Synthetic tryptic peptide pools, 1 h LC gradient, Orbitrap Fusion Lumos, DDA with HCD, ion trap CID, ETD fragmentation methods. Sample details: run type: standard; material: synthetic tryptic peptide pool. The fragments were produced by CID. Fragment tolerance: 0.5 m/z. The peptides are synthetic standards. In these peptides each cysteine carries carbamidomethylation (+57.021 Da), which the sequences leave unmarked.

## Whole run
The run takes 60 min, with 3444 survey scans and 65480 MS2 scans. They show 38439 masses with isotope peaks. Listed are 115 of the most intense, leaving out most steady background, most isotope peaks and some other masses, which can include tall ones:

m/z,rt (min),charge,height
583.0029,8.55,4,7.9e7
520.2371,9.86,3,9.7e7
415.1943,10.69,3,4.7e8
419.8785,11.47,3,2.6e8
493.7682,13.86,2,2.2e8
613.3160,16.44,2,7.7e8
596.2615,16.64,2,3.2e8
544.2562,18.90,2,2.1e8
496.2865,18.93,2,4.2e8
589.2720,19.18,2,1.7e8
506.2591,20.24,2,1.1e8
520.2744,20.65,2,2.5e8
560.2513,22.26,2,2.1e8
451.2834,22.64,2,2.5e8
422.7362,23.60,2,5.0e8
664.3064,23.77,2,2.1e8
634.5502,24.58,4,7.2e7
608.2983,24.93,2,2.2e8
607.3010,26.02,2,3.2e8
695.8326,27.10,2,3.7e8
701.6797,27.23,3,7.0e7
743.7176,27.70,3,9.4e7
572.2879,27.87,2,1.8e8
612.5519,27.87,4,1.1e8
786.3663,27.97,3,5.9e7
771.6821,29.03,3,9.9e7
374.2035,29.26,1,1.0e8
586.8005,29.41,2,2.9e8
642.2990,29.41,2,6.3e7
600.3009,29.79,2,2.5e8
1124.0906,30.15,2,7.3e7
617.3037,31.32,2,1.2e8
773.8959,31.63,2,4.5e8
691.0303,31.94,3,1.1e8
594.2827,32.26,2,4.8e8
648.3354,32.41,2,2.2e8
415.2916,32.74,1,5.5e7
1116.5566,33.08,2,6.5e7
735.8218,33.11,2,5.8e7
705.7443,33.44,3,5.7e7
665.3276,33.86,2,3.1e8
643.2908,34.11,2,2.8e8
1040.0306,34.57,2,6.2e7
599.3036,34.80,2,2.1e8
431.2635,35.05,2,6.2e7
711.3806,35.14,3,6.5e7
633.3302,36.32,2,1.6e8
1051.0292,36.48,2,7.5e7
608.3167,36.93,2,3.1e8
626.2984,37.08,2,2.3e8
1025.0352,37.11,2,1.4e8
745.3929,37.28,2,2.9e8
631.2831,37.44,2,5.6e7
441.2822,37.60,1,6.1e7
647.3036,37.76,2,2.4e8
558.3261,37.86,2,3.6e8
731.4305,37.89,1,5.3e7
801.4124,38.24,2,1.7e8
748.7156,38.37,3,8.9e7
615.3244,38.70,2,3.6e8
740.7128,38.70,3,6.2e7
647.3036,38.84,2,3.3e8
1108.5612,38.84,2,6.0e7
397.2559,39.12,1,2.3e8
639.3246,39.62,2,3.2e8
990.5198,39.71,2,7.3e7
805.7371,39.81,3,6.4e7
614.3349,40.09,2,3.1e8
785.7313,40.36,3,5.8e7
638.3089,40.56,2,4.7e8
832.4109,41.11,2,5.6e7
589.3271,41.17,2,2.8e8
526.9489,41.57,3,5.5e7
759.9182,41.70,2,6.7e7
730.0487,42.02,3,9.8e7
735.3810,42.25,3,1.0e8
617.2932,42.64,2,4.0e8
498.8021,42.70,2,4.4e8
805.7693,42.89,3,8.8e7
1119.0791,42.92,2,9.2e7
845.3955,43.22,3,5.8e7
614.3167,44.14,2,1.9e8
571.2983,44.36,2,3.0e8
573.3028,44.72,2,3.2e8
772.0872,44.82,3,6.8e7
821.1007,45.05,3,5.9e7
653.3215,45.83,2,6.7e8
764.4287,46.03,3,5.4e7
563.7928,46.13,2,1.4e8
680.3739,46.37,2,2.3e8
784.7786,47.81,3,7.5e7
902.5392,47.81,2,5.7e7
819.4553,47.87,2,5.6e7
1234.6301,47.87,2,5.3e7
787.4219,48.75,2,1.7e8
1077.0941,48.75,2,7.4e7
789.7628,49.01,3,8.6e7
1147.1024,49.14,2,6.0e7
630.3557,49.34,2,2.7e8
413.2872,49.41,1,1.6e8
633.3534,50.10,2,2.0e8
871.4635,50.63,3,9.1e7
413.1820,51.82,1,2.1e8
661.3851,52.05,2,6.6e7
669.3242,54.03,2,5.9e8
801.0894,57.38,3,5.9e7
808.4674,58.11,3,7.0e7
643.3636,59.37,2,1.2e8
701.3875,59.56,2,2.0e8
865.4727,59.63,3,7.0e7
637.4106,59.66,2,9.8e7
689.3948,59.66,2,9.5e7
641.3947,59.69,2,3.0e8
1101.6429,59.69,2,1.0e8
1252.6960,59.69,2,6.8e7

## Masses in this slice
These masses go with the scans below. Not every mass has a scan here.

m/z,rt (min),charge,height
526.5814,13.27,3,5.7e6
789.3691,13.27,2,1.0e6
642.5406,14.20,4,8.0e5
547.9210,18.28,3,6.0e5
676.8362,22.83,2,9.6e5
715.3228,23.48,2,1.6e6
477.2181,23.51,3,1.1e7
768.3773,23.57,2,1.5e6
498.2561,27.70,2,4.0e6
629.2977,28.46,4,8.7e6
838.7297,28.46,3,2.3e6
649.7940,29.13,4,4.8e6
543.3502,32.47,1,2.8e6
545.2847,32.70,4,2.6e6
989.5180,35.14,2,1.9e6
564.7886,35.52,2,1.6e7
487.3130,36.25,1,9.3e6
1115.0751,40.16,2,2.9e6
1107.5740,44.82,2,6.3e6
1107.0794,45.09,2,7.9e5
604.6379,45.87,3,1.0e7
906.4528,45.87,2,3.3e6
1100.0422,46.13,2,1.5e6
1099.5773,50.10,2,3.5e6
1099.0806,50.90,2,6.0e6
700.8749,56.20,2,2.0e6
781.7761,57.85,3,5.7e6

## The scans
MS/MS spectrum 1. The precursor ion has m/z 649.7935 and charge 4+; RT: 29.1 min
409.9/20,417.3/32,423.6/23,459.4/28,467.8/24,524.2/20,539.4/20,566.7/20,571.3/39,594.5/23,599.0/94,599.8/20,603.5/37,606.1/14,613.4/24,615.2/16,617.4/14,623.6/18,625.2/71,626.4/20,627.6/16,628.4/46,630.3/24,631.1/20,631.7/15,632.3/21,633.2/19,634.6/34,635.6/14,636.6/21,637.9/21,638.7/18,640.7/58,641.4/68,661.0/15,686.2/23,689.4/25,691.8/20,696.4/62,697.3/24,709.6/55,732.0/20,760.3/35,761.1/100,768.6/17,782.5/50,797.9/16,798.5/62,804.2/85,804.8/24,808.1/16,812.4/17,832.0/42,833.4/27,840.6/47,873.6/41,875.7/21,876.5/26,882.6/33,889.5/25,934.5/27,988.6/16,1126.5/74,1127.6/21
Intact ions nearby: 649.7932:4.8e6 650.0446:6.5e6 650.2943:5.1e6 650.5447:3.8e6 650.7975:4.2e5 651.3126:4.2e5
Marked peaks:
524.2,y_4
625.2,y_5
696.4,y_6
833.4,y_7
417.3,y_7^2
934.5,y_8
467.8,y_8^2
732.0,y_12^2
760.3,y_13^2
840.6,y_14^2
804.2,y_20^3
459.4,b_8^2
539.4,b_9^2
661.0,b_11^2
689.4,b_12^2
782.5,b_13^2
832.0,b_14^2
882.6,b_15^2
634.6,b_16^3
626.4,y_5 13C
697.3,y_6 13C
Best match: SVEHQQHACGWGWVTHATYGER - 99%

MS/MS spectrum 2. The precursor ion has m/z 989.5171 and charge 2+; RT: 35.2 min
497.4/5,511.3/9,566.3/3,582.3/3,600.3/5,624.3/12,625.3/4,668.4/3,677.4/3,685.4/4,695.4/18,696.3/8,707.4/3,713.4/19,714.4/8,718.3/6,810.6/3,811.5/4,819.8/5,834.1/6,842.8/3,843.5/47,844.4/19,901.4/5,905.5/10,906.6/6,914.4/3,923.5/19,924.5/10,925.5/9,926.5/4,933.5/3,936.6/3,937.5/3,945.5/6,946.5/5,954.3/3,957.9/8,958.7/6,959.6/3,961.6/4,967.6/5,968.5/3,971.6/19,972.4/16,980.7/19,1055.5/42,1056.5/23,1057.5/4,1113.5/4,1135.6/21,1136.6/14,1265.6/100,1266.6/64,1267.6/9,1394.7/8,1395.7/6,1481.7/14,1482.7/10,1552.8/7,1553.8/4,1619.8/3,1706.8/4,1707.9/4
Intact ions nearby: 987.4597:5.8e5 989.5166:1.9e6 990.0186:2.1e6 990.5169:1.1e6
Marked peaks:
843.5,y_9
1055.5,y_11
1265.6,y_13
1394.7,y_14
1481.7,y_15
1552.8,y_16
497.4,b_6
713.4,b_8
810.6,b_9
923.5,b_10
1135.6,b_12
1619.8,b_18
1706.8,b_19
624.3,y_13-18^2
566.3,b_7-18
695.4,b_8-18
905.5,b_10-18
685.4,a_8
980.7,precursor-18^2
714.4,b_8 13C
844.4,y_9 13C
906.6,b_10-18 13C
924.5,b_10 13C
1056.5,y_11 13C
1136.6,b_12 13C
1266.6,y_13 13C
1395.7,y_14 13C
1482.7,y_15 13C
1553.8,y_16 13C
1707.9,b_19 13C
Best match: LGAALASEPLPDPGTGTASPR - 99%

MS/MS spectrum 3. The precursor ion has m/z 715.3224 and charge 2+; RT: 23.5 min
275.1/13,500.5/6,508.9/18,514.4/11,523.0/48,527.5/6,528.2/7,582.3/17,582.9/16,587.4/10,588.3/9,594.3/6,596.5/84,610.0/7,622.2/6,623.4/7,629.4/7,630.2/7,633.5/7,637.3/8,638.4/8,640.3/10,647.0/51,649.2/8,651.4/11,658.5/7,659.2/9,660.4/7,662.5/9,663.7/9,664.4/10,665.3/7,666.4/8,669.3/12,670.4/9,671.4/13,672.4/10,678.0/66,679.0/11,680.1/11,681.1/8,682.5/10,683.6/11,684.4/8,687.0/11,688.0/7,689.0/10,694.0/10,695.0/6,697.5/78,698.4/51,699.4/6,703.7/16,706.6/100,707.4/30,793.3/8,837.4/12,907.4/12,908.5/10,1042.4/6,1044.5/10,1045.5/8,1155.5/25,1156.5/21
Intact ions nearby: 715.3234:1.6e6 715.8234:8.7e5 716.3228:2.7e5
Marked peaks:
1155.5,y_9
647.0,y_10^2
275.1,b_2
793.3,b_6
907.4,b_7
1044.5,b_8
596.5,b_9^2
678.0,b_10^2
523.0,y_4 or b_8^2
706.6,precursor-18^2
1045.5,b_8 13C
1156.5,y_9 13C
Best match: HHNYLQNHFYG - 99%

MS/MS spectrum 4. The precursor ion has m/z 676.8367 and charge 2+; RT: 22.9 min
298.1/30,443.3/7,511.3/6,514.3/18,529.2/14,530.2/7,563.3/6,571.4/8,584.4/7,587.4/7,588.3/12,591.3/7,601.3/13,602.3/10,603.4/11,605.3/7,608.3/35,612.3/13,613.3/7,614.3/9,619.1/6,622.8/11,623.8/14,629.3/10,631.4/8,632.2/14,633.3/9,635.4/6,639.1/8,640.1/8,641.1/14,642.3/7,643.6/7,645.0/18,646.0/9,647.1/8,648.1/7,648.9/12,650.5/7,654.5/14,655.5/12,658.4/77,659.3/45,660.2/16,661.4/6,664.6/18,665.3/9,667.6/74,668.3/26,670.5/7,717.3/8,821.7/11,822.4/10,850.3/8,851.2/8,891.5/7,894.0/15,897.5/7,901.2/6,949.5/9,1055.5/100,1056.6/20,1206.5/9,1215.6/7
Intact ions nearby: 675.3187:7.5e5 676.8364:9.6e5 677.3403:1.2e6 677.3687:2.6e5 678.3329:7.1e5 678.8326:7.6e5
Marked peaks:
588.3,y_5
717.3,y_6
1055.5,y_9
1215.6,y_10
608.3,y_10^2
298.1,b_2
949.5,b_8
1206.5,b_10
619.1,b_5-17
667.6,precursor-18^2
1056.6,y_9 13C
Best match: HCPQLEALQEK - 99%

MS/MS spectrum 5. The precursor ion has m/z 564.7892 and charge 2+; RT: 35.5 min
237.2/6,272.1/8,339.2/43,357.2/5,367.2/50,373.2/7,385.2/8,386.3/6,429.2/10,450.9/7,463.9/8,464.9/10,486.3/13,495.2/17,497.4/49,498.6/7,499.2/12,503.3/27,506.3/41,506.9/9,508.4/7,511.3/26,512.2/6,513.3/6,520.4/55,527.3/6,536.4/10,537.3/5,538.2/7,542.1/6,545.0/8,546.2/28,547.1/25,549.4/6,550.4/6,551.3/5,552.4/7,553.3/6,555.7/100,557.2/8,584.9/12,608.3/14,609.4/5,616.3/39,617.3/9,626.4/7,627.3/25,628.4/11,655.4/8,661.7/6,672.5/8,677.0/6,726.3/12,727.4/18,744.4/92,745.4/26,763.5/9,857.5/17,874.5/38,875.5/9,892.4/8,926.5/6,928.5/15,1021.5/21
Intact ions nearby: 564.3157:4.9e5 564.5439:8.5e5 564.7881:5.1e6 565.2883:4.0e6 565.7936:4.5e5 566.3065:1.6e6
Marked peaks:
237.2,y_2
503.3,y_4
616.3,y_5
744.4,y_6
857.5,y_7
429.2,y_7^2
928.5,y_8
464.9,y_8^2
272.1,b_3
385.2,b_4
513.3,b_5
626.4,b_6
763.5,b_7
892.4,b_8
520.4,b_9^2
726.3,y_6-18
727.4,y_6-17
367.2,b_4-18
495.2,b_5-18
608.3,b_6-18
874.5,b_8-18
1021.5,b_9-18
357.2,a_4
555.7,precursor-18^2
617.3,y_5 13C
Best match: EAAIQLHEFA - 99%

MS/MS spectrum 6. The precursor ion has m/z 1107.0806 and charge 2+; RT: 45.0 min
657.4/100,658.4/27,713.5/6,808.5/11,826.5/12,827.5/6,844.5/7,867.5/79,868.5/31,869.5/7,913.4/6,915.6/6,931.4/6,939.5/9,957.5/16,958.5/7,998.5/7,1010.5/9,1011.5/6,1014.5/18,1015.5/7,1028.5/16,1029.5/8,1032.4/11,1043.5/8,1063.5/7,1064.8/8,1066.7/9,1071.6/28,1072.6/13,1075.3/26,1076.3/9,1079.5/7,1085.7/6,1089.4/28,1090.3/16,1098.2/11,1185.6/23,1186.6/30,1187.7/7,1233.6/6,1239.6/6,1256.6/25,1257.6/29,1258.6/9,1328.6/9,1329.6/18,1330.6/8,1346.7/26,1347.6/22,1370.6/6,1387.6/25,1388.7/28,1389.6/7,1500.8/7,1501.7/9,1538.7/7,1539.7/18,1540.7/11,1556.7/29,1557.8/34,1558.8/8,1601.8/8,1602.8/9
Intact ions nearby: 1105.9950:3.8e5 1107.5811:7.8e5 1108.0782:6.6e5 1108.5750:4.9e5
Marked peaks:
657.4,y_7
867.5,y_9
1014.5,y_10
1071.6,y_11
1185.6,y_12
1256.6,y_13
1387.6,y_14
1500.8,y_15
1601.8,y_16
713.5,b_7
826.5,b_8
957.5,b_9
1028.5,b_10
1346.7,b_13
1556.7,b_15
1239.6,y_13-17
1370.6,y_14-17
808.5,b_8-18
939.5,b_9-18
1010.5,b_10-18
1328.6,b_13-18
1329.6,b_13-17
1538.7,b_15-18
1539.7,b_15-17
1098.2,precursor-18^2
658.4,y_7 13C
827.5,b_8 13C
868.5,y_9 13C
958.5,b_9 13C
1015.5,y_10 13C
1029.5,b_10 13C
1072.6,y_11 13C
1330.6,b_13-17 13C
1347.6,b_13 13C
1540.7,b_15-17 13C
1557.8,b_15 13C
1602.8,y_16 13C
Best match: AIADQLTLMANGM[Oxidation]PLPGGGTLR - 90%

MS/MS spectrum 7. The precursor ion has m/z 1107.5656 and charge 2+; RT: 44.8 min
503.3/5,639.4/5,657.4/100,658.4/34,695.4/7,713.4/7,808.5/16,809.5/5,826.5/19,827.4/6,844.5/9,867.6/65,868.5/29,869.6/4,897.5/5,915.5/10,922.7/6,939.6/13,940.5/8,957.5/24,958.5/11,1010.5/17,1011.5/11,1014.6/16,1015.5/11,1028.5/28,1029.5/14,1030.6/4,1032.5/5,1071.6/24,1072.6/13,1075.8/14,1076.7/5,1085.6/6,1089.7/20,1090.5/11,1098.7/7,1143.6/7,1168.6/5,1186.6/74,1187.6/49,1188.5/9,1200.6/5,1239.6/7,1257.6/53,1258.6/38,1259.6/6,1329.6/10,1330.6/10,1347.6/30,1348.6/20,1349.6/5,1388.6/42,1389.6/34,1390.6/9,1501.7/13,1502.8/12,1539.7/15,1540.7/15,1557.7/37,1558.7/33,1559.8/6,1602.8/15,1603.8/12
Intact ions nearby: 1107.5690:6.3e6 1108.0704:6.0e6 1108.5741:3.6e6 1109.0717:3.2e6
Relative to scan 6, the neutral mass is about 0.97 Da heavier. Shared peaks include that scan's b_7, b_8, b_9, b_10, y_7, y_9, y_10 and y_11.
Marked peaks:
503.3,y_5
657.4,y_7
867.6,y_9
1014.6,y_10
1071.6,y_11
1186.6,y_12
1257.6,y_13
1388.6,y_14
1501.7,y_15
1602.8,y_16
922.7,y_18^2
713.4,b_7
826.5,b_8
957.5,b_9
1028.5,b_10
1143.6,b_11
1200.6,b_12
1347.6,b_13
1557.7,b_15
639.4,y_7-18
1168.6,y_12-18
1239.6,y_13-18
695.4,b_7-18
808.5,b_8-18
939.6,b_9-18
1010.5,b_10-18
1329.6,b_13-18
1539.7,b_15-18
1098.7,precursor-18^2
658.4,y_7 13C
827.4,b_8 13C
868.5,y_9 13C
958.5,b_9 13C
1029.5,b_10 13C
1072.6,y_11 13C
1187.6,y_12 13C
1258.6,y_13 13C
1348.6,b_13 13C
1389.6,y_14 13C
1502.8,y_15 13C
1558.7,b_15 13C
1603.8,y_16 13C
Best match: AIADQLTLMAN[Deamidated]GM[Oxidation]PLPGGGTLR - 98%

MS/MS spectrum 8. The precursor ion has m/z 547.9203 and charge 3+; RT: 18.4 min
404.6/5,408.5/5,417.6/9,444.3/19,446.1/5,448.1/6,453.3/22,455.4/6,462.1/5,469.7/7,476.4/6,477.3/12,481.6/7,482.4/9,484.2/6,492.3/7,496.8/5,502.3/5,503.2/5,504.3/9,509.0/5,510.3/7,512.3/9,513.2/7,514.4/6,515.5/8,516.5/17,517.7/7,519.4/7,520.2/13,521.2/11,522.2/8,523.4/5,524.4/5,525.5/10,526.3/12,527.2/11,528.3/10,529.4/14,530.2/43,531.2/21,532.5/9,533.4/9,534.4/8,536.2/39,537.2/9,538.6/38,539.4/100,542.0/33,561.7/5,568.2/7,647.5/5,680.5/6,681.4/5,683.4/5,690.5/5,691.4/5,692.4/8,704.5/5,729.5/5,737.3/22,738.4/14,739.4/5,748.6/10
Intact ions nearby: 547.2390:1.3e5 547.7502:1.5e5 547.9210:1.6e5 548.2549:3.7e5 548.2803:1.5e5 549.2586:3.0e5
Marked peaks: no assignments
Best match: unassigned

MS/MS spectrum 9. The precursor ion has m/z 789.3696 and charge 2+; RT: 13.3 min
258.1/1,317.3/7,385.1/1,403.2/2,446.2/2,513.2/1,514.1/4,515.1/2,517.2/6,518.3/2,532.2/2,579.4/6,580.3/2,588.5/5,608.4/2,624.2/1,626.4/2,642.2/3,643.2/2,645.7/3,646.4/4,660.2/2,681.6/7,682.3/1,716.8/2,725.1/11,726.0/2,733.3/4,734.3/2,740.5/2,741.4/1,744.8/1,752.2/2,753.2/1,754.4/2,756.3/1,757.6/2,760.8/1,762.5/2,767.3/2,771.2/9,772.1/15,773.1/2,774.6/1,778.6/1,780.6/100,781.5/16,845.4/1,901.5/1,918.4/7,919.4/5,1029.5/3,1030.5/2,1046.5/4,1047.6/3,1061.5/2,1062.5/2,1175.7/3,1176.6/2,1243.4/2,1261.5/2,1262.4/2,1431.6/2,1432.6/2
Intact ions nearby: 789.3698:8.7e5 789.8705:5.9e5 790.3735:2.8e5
Marked peaks:
317.3,y_3
446.2,y_4
517.2,y_5
646.4,y_6
733.3,y_7
918.4,y_9
1046.5,y_10
1175.7,y_11
588.5,y_11^2
645.7,y_12^2
681.6,y_13^2
725.1,y_14^2
532.2,b_5
660.2,b_6
845.4,b_8
1061.5,b_10
1261.5,b_12
1431.6,b_14
1029.5,y_10-17
579.4,y_11-18^2
514.1,b_5-18
642.2,b_6-18
771.2,b_7-17
780.6,precursor-18^2
518.3,y_5 13C
734.3,y_7 13C
919.4,y_9 13C
1030.5,y_10-17 13C
1176.6,y_11 13C
1432.6,b_14 13C
Best match: ESADEQKGSEAEGLK - 99%

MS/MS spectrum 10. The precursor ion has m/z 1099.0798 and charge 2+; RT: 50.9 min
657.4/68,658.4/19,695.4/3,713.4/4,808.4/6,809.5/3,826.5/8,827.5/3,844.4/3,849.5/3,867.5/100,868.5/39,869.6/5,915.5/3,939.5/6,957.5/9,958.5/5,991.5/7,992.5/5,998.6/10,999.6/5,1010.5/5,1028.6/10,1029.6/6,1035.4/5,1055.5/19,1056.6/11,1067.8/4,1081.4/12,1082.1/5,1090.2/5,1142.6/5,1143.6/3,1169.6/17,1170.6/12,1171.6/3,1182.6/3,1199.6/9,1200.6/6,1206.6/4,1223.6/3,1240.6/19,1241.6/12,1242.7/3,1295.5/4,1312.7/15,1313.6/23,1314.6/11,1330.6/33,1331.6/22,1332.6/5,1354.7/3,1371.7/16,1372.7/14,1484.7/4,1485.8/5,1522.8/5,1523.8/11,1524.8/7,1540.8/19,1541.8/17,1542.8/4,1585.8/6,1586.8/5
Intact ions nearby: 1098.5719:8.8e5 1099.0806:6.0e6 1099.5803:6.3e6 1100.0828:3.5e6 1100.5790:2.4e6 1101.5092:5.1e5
Compared with scan 6, the neutral mass is about 16.00 Da lighter. Recurring here: scan 6's b_7, b_8, b_9, b_10, y_7 and y_9. Shifted by that mass: scan 6's b_13 to 1330.6, b_15 to 1540.8, y_10 to 998.6, y_11 to 1055.5, y_12 to 1169.6.
Marked peaks:
657.4,y_7
867.5,y_9
998.6,y_10
1055.5,y_11
1169.6,y_12
1240.6,y_13
1371.7,y_14
1484.7,y_15
1585.8,y_16
713.4,b_7
826.5,b_8
957.5,b_9
1028.6,b_10
1142.6,b_11
1199.6,b_12
1330.6,b_13
1540.8,b_15
849.5,y_9-18
1223.6,y_13-17
1354.7,y_14-17
695.4,b_7-18
808.4,b_8-18
939.5,b_9-18
1010.5,b_10-18
1182.6,b_12-17
1312.7,b_13-18
1313.6,b_13-17
1522.8,b_15-18
1523.8,b_15-17
1090.2,precursor-18^2
658.4,y_7 13C
827.5,b_8 13C
868.5,y_9 13C
958.5,b_9 13C
999.6,y_10 13C
1029.6,b_10 13C
1056.6,y_11 13C
1143.6,b_11 13C
1170.6,y_12 13C
1200.6,b_12 13C
1241.6,y_13 13C
1314.6,b_13-17 13C
1331.6,b_13 13C
1372.7,y_14 13C
1485.8,y_15 13C
1524.8,b_15-17 13C
1541.8,b_15 13C
1586.8,y_16 13C
Best match: AIADQLTLMANGMPLPGGGTLR - 90%

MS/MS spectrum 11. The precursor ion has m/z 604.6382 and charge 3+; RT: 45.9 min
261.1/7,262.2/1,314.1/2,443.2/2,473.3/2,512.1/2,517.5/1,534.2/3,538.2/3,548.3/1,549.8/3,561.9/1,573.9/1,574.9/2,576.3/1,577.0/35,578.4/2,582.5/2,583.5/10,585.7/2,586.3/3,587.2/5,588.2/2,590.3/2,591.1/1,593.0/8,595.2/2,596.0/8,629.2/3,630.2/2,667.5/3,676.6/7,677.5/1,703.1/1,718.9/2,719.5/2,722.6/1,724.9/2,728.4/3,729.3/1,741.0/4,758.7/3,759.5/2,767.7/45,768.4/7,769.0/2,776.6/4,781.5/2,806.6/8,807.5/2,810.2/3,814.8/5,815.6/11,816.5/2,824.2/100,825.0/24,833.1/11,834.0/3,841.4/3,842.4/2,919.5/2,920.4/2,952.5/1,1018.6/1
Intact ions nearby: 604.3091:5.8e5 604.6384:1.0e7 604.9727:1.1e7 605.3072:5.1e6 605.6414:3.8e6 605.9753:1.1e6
Marked peaks:
261.1,y_2
583.5,y_10^2
741.0,y_12^2
806.6,y_13^2
776.6,b_13^2
629.2,b_5-18
728.4,b_6-18
767.7,b_13-18^2
824.2,b_14-18^2
833.1,b_14^2 or y_14-18^2
729.3,b_6-18 13C
Best match: EAMEWVIHKLNAEIE - 99%

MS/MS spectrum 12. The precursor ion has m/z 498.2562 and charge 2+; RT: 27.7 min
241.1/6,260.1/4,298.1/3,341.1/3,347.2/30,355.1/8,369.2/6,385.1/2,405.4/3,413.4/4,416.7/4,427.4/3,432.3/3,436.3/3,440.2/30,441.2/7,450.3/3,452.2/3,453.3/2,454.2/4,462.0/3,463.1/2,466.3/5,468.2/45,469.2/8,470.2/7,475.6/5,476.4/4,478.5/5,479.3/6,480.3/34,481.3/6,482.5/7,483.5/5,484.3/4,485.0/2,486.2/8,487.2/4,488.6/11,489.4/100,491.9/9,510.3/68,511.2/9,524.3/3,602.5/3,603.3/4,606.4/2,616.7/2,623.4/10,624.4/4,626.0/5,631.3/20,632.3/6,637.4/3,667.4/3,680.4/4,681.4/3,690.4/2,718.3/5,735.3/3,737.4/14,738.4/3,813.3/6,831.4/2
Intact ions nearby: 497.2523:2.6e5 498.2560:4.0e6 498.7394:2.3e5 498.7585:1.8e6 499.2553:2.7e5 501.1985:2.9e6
Marked peaks:
260.1,y_2
347.2,y_3
510.3,y_4
623.4,y_5
680.4,y_6
737.4,y_7
486.2,b_5
606.4,y_5-17
241.1,b_2-18
298.1,b_3-18
355.1,b_4-18
468.2,b_5-18
631.3,b_6-18
718.3,b_7-18
831.4,b_8-18
489.4,precursor-18^2
469.2,b_5-18 13C
511.2,y_4 13C
624.4,y_5 13C
632.3,b_6-18 13C
738.4,y_7 13C
Best match: EEGGIYSLK - 99%

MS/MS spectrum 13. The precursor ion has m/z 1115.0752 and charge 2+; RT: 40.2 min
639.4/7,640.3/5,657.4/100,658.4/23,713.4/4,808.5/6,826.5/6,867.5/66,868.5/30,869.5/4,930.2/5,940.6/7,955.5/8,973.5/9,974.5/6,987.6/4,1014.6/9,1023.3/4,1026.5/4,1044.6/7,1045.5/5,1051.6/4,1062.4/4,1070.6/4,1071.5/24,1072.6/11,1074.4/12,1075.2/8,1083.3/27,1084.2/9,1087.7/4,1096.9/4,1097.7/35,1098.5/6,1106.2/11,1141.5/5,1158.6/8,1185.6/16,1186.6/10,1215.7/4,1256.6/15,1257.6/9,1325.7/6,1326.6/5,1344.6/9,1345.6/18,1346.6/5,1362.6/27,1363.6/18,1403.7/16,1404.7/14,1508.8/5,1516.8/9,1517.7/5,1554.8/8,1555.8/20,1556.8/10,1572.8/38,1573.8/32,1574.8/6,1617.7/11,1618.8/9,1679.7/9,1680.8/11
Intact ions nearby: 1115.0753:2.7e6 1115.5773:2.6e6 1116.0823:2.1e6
Compared with scan 6, this peptide measures about 15.99 Da heavier. The peaks in common include that scan's b_7, b_8, y_7, y_9, y_10, y_11, y_12 and y_13. Moved by the same mass: that scan's b_9 to 973.5, b_10 to 1044.6, b_13 to 1362.6, b_15 to 1572.8, y_14 to 1403.7.
Marked peaks:
657.4,y_7
867.5,y_9
1014.6,y_10
1071.5,y_11
1185.6,y_12
1256.6,y_13
1403.7,y_14
1516.8,y_15
1617.7,y_16
930.2,y_18^2
987.6,y_19^2
713.4,b_7
826.5,b_8
973.5,b_9
1044.6,b_10
1158.6,b_11
1215.7,b_12
1362.6,b_13
1572.8,b_15
639.4,y_7-18
1070.6,y_21-18^2
808.5,b_8-18
955.5,b_9-18
1026.5,b_10-18
1141.5,b_11-17
1344.6,b_13-18
1345.6,b_13-17
1554.8,b_15-18
1555.8,b_15-17
1106.2,precursor-18^2
658.4,y_7 13C
868.5,y_9 13C
974.5,b_9 13C
1045.5,b_10 13C
1072.6,y_11 13C
1186.6,y_12 13C
1257.6,y_13 13C
1346.6,b_13-17 13C
1363.6,b_13 13C
1404.7,y_14 13C
1517.7,y_15 13C
1556.8,b_15-17 13C
1573.8,b_15 13C
1618.8,y_16 13C
Best match: AIADQLTLM[Oxidation]ANGM[Oxidation]PLPGGGTLR - 99%

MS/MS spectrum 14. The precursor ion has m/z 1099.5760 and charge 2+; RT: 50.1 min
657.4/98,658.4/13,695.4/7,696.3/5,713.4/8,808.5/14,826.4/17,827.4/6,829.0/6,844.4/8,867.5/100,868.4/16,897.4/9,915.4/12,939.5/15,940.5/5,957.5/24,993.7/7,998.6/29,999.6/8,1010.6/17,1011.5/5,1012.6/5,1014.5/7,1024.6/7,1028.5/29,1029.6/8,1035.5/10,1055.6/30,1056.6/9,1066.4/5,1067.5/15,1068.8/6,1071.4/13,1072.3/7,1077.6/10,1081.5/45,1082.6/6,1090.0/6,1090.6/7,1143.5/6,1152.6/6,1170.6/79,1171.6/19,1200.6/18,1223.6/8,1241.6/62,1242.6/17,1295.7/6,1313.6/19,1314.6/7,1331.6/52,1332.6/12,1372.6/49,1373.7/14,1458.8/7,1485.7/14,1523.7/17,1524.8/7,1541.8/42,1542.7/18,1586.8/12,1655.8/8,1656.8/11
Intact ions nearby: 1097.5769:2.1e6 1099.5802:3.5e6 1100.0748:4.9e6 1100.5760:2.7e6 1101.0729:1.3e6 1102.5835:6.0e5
Against scan 10, the neutral mass is about 0.99 Da heavier. Shared peaks include scan 10's b_7, b_8, b_9, b_10, y_7, y_9, y_10 and y_11.
Marked peaks:
657.4,y_7
867.5,y_9
998.6,y_10
1055.6,y_11
1170.6,y_12
1241.6,y_13
1372.6,y_14
1485.7,y_15
1586.8,y_16
713.4,b_7
826.4,b_8
957.5,b_9
1028.5,b_10
1143.5,b_11
1200.6,b_12
1331.6,b_13
1541.8,b_15
1152.6,y_12-18
1223.6,y_13-18
695.4,b_7-18
808.5,b_8-18
939.5,b_9-18
1010.6,b_10-18
1313.6,b_13-18
1523.7,b_15-18
1090.6,precursor-18^2
658.4,y_7 13C
827.4,b_8 13C
868.4,y_9 13C
999.6,y_10 13C
1029.6,b_10 13C
1056.6,y_11 13C
1171.6,y_12 13C
1242.6,y_13 13C
1332.6,b_13 13C
1373.7,y_14 13C
1542.7,b_15 13C
Best match: AIADQLTLMAN[Deamidated]GMPLPGGGTLR - 90%

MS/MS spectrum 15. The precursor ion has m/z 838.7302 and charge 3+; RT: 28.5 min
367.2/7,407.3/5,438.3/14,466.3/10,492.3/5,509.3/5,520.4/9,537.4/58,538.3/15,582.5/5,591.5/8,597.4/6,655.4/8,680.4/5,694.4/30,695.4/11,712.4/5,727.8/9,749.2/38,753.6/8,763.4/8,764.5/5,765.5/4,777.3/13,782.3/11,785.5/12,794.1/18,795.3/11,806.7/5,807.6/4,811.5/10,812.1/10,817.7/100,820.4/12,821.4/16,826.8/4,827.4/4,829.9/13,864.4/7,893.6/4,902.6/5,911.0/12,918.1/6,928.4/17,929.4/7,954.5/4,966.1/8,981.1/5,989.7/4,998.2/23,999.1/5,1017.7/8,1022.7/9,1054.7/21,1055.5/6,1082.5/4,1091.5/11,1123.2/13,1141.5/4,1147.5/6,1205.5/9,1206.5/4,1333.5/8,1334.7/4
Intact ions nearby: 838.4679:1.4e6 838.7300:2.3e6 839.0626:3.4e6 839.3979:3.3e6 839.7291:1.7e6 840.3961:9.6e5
Marked peaks:
597.4,y_5
694.4,y_6
928.4,y_8
1091.5,y_9
1205.5,y_10
1333.5,y_11
918.1,y_15^2
998.2,y_16^2
1054.7,y_17^2
1123.2,y_18^2
749.2,y_18^3
782.3,y_19^3
407.3,b_4
520.4,b_5
680.4,b_6
954.5,b_8
1082.5,b_9
591.5,b_10^2
655.4,b_11^2
712.4,b_12^2
794.1,b_13^2
911.0,b_15^2
695.4,y_6 13C
929.4,y_8 13C
1206.5,y_10 13C
1334.7,y_11 13C
Best match: GLVHLCCNKVQNYSM[Oxidation]PTSSFR - 99%

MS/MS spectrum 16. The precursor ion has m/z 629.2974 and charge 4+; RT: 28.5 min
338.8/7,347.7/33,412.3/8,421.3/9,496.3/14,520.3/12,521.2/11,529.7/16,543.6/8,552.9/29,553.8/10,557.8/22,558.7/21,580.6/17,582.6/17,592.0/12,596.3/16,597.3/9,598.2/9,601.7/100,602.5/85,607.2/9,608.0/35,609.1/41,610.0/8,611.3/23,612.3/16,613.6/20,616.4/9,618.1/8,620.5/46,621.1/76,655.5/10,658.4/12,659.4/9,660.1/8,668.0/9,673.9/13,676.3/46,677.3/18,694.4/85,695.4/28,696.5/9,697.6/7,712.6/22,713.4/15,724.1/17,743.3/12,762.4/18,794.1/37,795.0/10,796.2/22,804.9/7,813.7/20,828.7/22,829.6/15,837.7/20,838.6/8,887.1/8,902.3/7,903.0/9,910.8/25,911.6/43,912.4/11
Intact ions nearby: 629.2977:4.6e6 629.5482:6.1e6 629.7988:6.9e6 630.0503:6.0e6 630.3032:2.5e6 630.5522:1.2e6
The same neutral mass as scan 15, at another charge and at about the same time. Shared peaks include that scan's b_5, b_11^2, b_12^2, b_13^2 and y_6.
Marked peaks:
496.3,y_4
694.4,y_6
347.7,y_6^2
520.3,b_5
655.5,b_11^2
712.6,b_12^2
794.1,b_13^2
608.0,b_15^3
695.4,y_6 13C
Best match: GLVHLCCNKVQNYSM[Oxidation]PTSSFR - 99%

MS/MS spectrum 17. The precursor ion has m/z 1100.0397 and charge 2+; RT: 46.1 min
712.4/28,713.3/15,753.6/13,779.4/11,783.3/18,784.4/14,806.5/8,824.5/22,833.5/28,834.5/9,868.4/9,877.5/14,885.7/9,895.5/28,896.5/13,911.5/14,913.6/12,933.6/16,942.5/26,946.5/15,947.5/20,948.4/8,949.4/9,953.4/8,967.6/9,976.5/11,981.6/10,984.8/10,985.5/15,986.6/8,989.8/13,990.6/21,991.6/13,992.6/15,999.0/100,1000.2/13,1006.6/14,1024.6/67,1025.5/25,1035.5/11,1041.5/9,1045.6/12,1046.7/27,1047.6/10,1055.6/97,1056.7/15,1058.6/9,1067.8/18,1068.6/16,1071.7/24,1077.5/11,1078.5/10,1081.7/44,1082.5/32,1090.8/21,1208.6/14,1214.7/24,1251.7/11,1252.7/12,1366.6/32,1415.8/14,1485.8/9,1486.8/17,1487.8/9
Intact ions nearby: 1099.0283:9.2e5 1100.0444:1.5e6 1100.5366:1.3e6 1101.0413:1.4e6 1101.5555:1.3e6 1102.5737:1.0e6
Marked peaks:
877.5,y_8
1366.6,y_12
833.5,b_8
1045.6,b_10
1208.6,b_11
999.0,b_18^2
1055.6,b_19^2
834.5,b_8 13C
Best match: LLLLHGADPDYNCTDQGLLA - 90%

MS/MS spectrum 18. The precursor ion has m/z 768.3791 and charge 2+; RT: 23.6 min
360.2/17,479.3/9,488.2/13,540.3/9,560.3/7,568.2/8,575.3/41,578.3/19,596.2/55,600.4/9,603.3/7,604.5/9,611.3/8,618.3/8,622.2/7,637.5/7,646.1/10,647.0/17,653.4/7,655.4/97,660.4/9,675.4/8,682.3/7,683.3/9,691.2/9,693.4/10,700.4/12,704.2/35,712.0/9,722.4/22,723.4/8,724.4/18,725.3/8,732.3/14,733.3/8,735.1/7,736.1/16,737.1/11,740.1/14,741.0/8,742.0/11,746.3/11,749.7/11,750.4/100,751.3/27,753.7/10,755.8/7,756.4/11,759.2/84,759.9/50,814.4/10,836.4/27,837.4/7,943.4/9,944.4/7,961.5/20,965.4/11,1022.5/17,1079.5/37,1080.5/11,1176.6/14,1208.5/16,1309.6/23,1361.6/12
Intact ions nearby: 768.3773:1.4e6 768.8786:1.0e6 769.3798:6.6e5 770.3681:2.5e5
Marked peaks:
360.2,y_3
488.2,y_4
575.3,y_5
722.4,y_6
836.4,y_7
965.4,y_8
1022.5,y_9
1079.5,y_10
540.3,y_10^2
1208.5,y_11
1309.6,y_12
655.4,y_12^2
712.0,y_13^2
700.4,b_7
814.4,b_8
961.5,b_9
1176.6,b_11
1361.6,b_13
682.3,b_7-18
943.4,b_9-18
759.2,precursor-18^2
723.4,y_6 13C
837.4,y_7 13C
1080.5,y_10 13C
Best match: IITEGGENFSQGQR - 99%

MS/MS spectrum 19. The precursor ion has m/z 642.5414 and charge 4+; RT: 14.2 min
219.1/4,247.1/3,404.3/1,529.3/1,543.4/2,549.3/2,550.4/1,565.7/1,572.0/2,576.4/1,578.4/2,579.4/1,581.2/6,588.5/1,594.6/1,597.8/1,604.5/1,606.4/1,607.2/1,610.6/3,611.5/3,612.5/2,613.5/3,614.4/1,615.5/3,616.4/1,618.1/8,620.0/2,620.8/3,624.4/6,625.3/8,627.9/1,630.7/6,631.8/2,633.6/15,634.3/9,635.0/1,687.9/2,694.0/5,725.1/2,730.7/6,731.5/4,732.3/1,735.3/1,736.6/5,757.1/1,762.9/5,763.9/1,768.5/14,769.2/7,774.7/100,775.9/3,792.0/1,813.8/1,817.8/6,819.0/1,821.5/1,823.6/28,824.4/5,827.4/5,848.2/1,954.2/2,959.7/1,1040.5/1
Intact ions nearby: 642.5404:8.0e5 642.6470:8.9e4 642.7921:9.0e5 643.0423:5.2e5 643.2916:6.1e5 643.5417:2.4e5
Marked peaks:
543.4,y_9^2
774.7,y_19^3
823.6,y_20^3
247.1,b_2
954.2,b_16^2
634.3,y_16-18^3
768.5,y_19-18^3
219.1,a_2
Best match: VFNQCSHLTEHEHGTEEKPCK - 75% / something else - 25%

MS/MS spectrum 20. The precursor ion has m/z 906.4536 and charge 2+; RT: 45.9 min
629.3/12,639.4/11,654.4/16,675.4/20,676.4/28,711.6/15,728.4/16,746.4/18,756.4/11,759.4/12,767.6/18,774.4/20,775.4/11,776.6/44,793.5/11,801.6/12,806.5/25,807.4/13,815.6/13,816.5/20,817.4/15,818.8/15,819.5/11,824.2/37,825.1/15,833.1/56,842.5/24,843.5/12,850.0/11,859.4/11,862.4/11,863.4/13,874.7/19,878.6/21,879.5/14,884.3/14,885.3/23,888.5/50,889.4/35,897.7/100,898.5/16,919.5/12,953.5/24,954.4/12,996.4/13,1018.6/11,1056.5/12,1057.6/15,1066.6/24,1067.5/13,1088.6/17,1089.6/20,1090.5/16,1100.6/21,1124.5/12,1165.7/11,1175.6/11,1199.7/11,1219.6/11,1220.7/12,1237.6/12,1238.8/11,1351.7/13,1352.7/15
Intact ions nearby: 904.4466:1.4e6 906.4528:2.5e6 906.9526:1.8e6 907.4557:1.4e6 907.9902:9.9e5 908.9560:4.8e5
Marked peaks:
816.5,y_7
953.5,y_8
1066.6,y_9
1165.7,y_10
746.4,b_6
859.4,b_7
996.4,b_8
1124.5,b_9
1237.6,b_10
776.6,b_13^2
629.3,b_5-18
728.4,b_6-18
1219.6,b_10-18
1220.7,b_10-17
833.1,b_14^2 or y_14-18^2
1351.7,y_11 or b_11
897.7,precursor-18^2
954.4,y_8 13C
1067.5,y_9 13C
1238.8,b_10 13C
Best match: EAMEWVIHKLNAEIE - 99%

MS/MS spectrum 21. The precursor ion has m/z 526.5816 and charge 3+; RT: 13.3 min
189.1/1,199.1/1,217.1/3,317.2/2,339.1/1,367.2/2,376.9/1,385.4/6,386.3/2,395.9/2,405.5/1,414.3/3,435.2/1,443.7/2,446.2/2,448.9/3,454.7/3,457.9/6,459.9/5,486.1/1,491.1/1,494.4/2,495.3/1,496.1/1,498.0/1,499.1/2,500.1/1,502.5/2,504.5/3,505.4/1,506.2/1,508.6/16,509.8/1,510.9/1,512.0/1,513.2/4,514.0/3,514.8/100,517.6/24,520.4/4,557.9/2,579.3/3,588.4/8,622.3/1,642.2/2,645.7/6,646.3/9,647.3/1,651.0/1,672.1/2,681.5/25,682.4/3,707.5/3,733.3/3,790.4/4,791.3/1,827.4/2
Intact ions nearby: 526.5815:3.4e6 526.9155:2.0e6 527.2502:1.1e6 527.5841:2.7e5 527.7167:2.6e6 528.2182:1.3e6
The same neutral mass as scan 9, at another charge and at about the same time. Recurring here: scan 9's y_4, y_6, y_7, y_11^2, y_12^2 and y_13^2.
Marked peaks:
446.2,y_4
646.3,y_6
733.3,y_7
790.4,y_8
459.9,y_9^2
588.4,y_11^2
645.7,y_12^2
681.5,y_13^2
217.1,b_2
514.8,y_10-18^2
579.3,y_11-18^2
414.3,b_8-18^2
707.5,b_14-18^2
647.3,y_6 13C
791.3,y_8 13C
Best match: ESADEQKGSEAEGLK - 99%

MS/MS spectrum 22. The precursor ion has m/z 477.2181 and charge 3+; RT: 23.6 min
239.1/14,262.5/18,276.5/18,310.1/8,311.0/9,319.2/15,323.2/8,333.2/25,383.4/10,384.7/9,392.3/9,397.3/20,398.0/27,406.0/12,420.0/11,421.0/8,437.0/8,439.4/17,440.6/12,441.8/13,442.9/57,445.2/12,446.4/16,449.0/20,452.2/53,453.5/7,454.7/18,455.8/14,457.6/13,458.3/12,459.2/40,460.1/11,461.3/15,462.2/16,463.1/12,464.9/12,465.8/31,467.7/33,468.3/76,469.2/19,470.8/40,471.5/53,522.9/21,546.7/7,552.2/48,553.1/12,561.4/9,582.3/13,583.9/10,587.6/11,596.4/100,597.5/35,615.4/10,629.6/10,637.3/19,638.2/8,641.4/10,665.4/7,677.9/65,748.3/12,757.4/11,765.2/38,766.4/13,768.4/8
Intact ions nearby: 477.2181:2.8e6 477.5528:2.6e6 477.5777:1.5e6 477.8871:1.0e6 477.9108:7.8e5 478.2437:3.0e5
Marked peaks:
239.1,y_2
637.3,y_5
319.2,y_5^2
765.2,y_6
383.4,y_6^2
552.2,b_4
665.4,b_5
333.2,b_5^2
397.3,b_6^2
522.9,b_8^2
596.4,b_9^2
677.9,b_10^2
452.2,b_10^3
310.1,y_5-18^2
471.5,precursor-18^3
553.1,b_4 13C
638.2,y_5 13C
766.4,y_6 13C
Best match: HHNYLQNHFYG - 99%

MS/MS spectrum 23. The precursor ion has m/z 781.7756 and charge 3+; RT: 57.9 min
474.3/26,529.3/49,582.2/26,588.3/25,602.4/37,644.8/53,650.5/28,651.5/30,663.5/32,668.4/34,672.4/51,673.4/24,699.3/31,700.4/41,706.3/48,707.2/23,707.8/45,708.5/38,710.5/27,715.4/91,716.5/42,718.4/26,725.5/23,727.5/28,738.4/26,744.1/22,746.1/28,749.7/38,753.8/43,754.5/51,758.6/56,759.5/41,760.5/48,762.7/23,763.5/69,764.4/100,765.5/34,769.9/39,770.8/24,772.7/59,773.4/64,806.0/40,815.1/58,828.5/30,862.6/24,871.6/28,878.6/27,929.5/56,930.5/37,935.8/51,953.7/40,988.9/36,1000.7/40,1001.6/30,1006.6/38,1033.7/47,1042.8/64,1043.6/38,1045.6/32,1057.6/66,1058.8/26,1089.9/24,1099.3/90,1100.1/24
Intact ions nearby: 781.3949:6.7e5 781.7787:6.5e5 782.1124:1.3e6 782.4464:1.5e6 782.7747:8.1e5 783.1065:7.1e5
Marked peaks:
474.3,y_4
602.4,y_5
715.4,y_6
828.5,y_7
929.5,y_8
1000.7,y_9
710.5,y_13^2
746.1,y_14^2
672.4,b_13^2
707.8,b_14^2
758.6,b_15^2
815.1,b_16^2
871.6,b_17^2
935.8,b_18^2
1042.8,b_20^2
1099.3,b_21^2
862.6,b_17-18^2
716.5,y_6 13C
930.5,y_8 13C
1001.6,y_9 13C
Best match: GM[Oxidation]TLLHLAAAQGYATLIQTLIK - 99%

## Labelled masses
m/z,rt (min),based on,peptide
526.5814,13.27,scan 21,ESADEQKGSEAEGLK
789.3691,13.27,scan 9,ESADEQKGSEAEGLK
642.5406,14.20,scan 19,VFNQCSHLTEHEHGTEEKPCK (uncertain)
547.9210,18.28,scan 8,unassigned
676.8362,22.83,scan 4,HCPQLEALQEK
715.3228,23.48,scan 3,HHNYLQNHFYG
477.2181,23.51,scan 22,HHNYLQNHFYG
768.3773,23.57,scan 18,IITEGGENFSQGQR
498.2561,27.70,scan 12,EEGGIYSLK
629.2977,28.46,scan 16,GLVHLCCNKVQNYSM[Oxidation]PTSSFR
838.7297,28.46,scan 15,GLVHLCCNKVQNYSM[Oxidation]PTSSFR
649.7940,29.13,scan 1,SVEHQQHACGWGWVTHATYGER
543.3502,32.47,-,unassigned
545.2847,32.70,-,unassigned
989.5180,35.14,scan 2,LGAALASEPLPDPGTGTASPR
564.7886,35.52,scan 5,EAAIQLHEFA
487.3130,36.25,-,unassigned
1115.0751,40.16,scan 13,AIADQLTLM[Oxidation]ANGM[Oxidation]PLPGGGTLR
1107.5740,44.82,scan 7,AIADQLTLMAN[Deamidated]GM[Oxidation]PLPGGGTLR
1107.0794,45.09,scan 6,AIADQLTLMANGM[Oxidation]PLPGGGTLR
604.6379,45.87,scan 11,EAMEWVIHKLNAEIE
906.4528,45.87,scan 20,EAMEWVIHKLNAEIE
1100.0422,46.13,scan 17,LLLLHGADPDYNCTDQGLLA
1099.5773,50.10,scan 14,AIADQLTLMAN[Deamidated]GMPLPGGGTLR
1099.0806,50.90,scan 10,AIADQLTLMANGMPLPGGGTLR
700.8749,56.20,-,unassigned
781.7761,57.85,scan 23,GM[Oxidation]TLLHLAAAQGYATLIQTLIK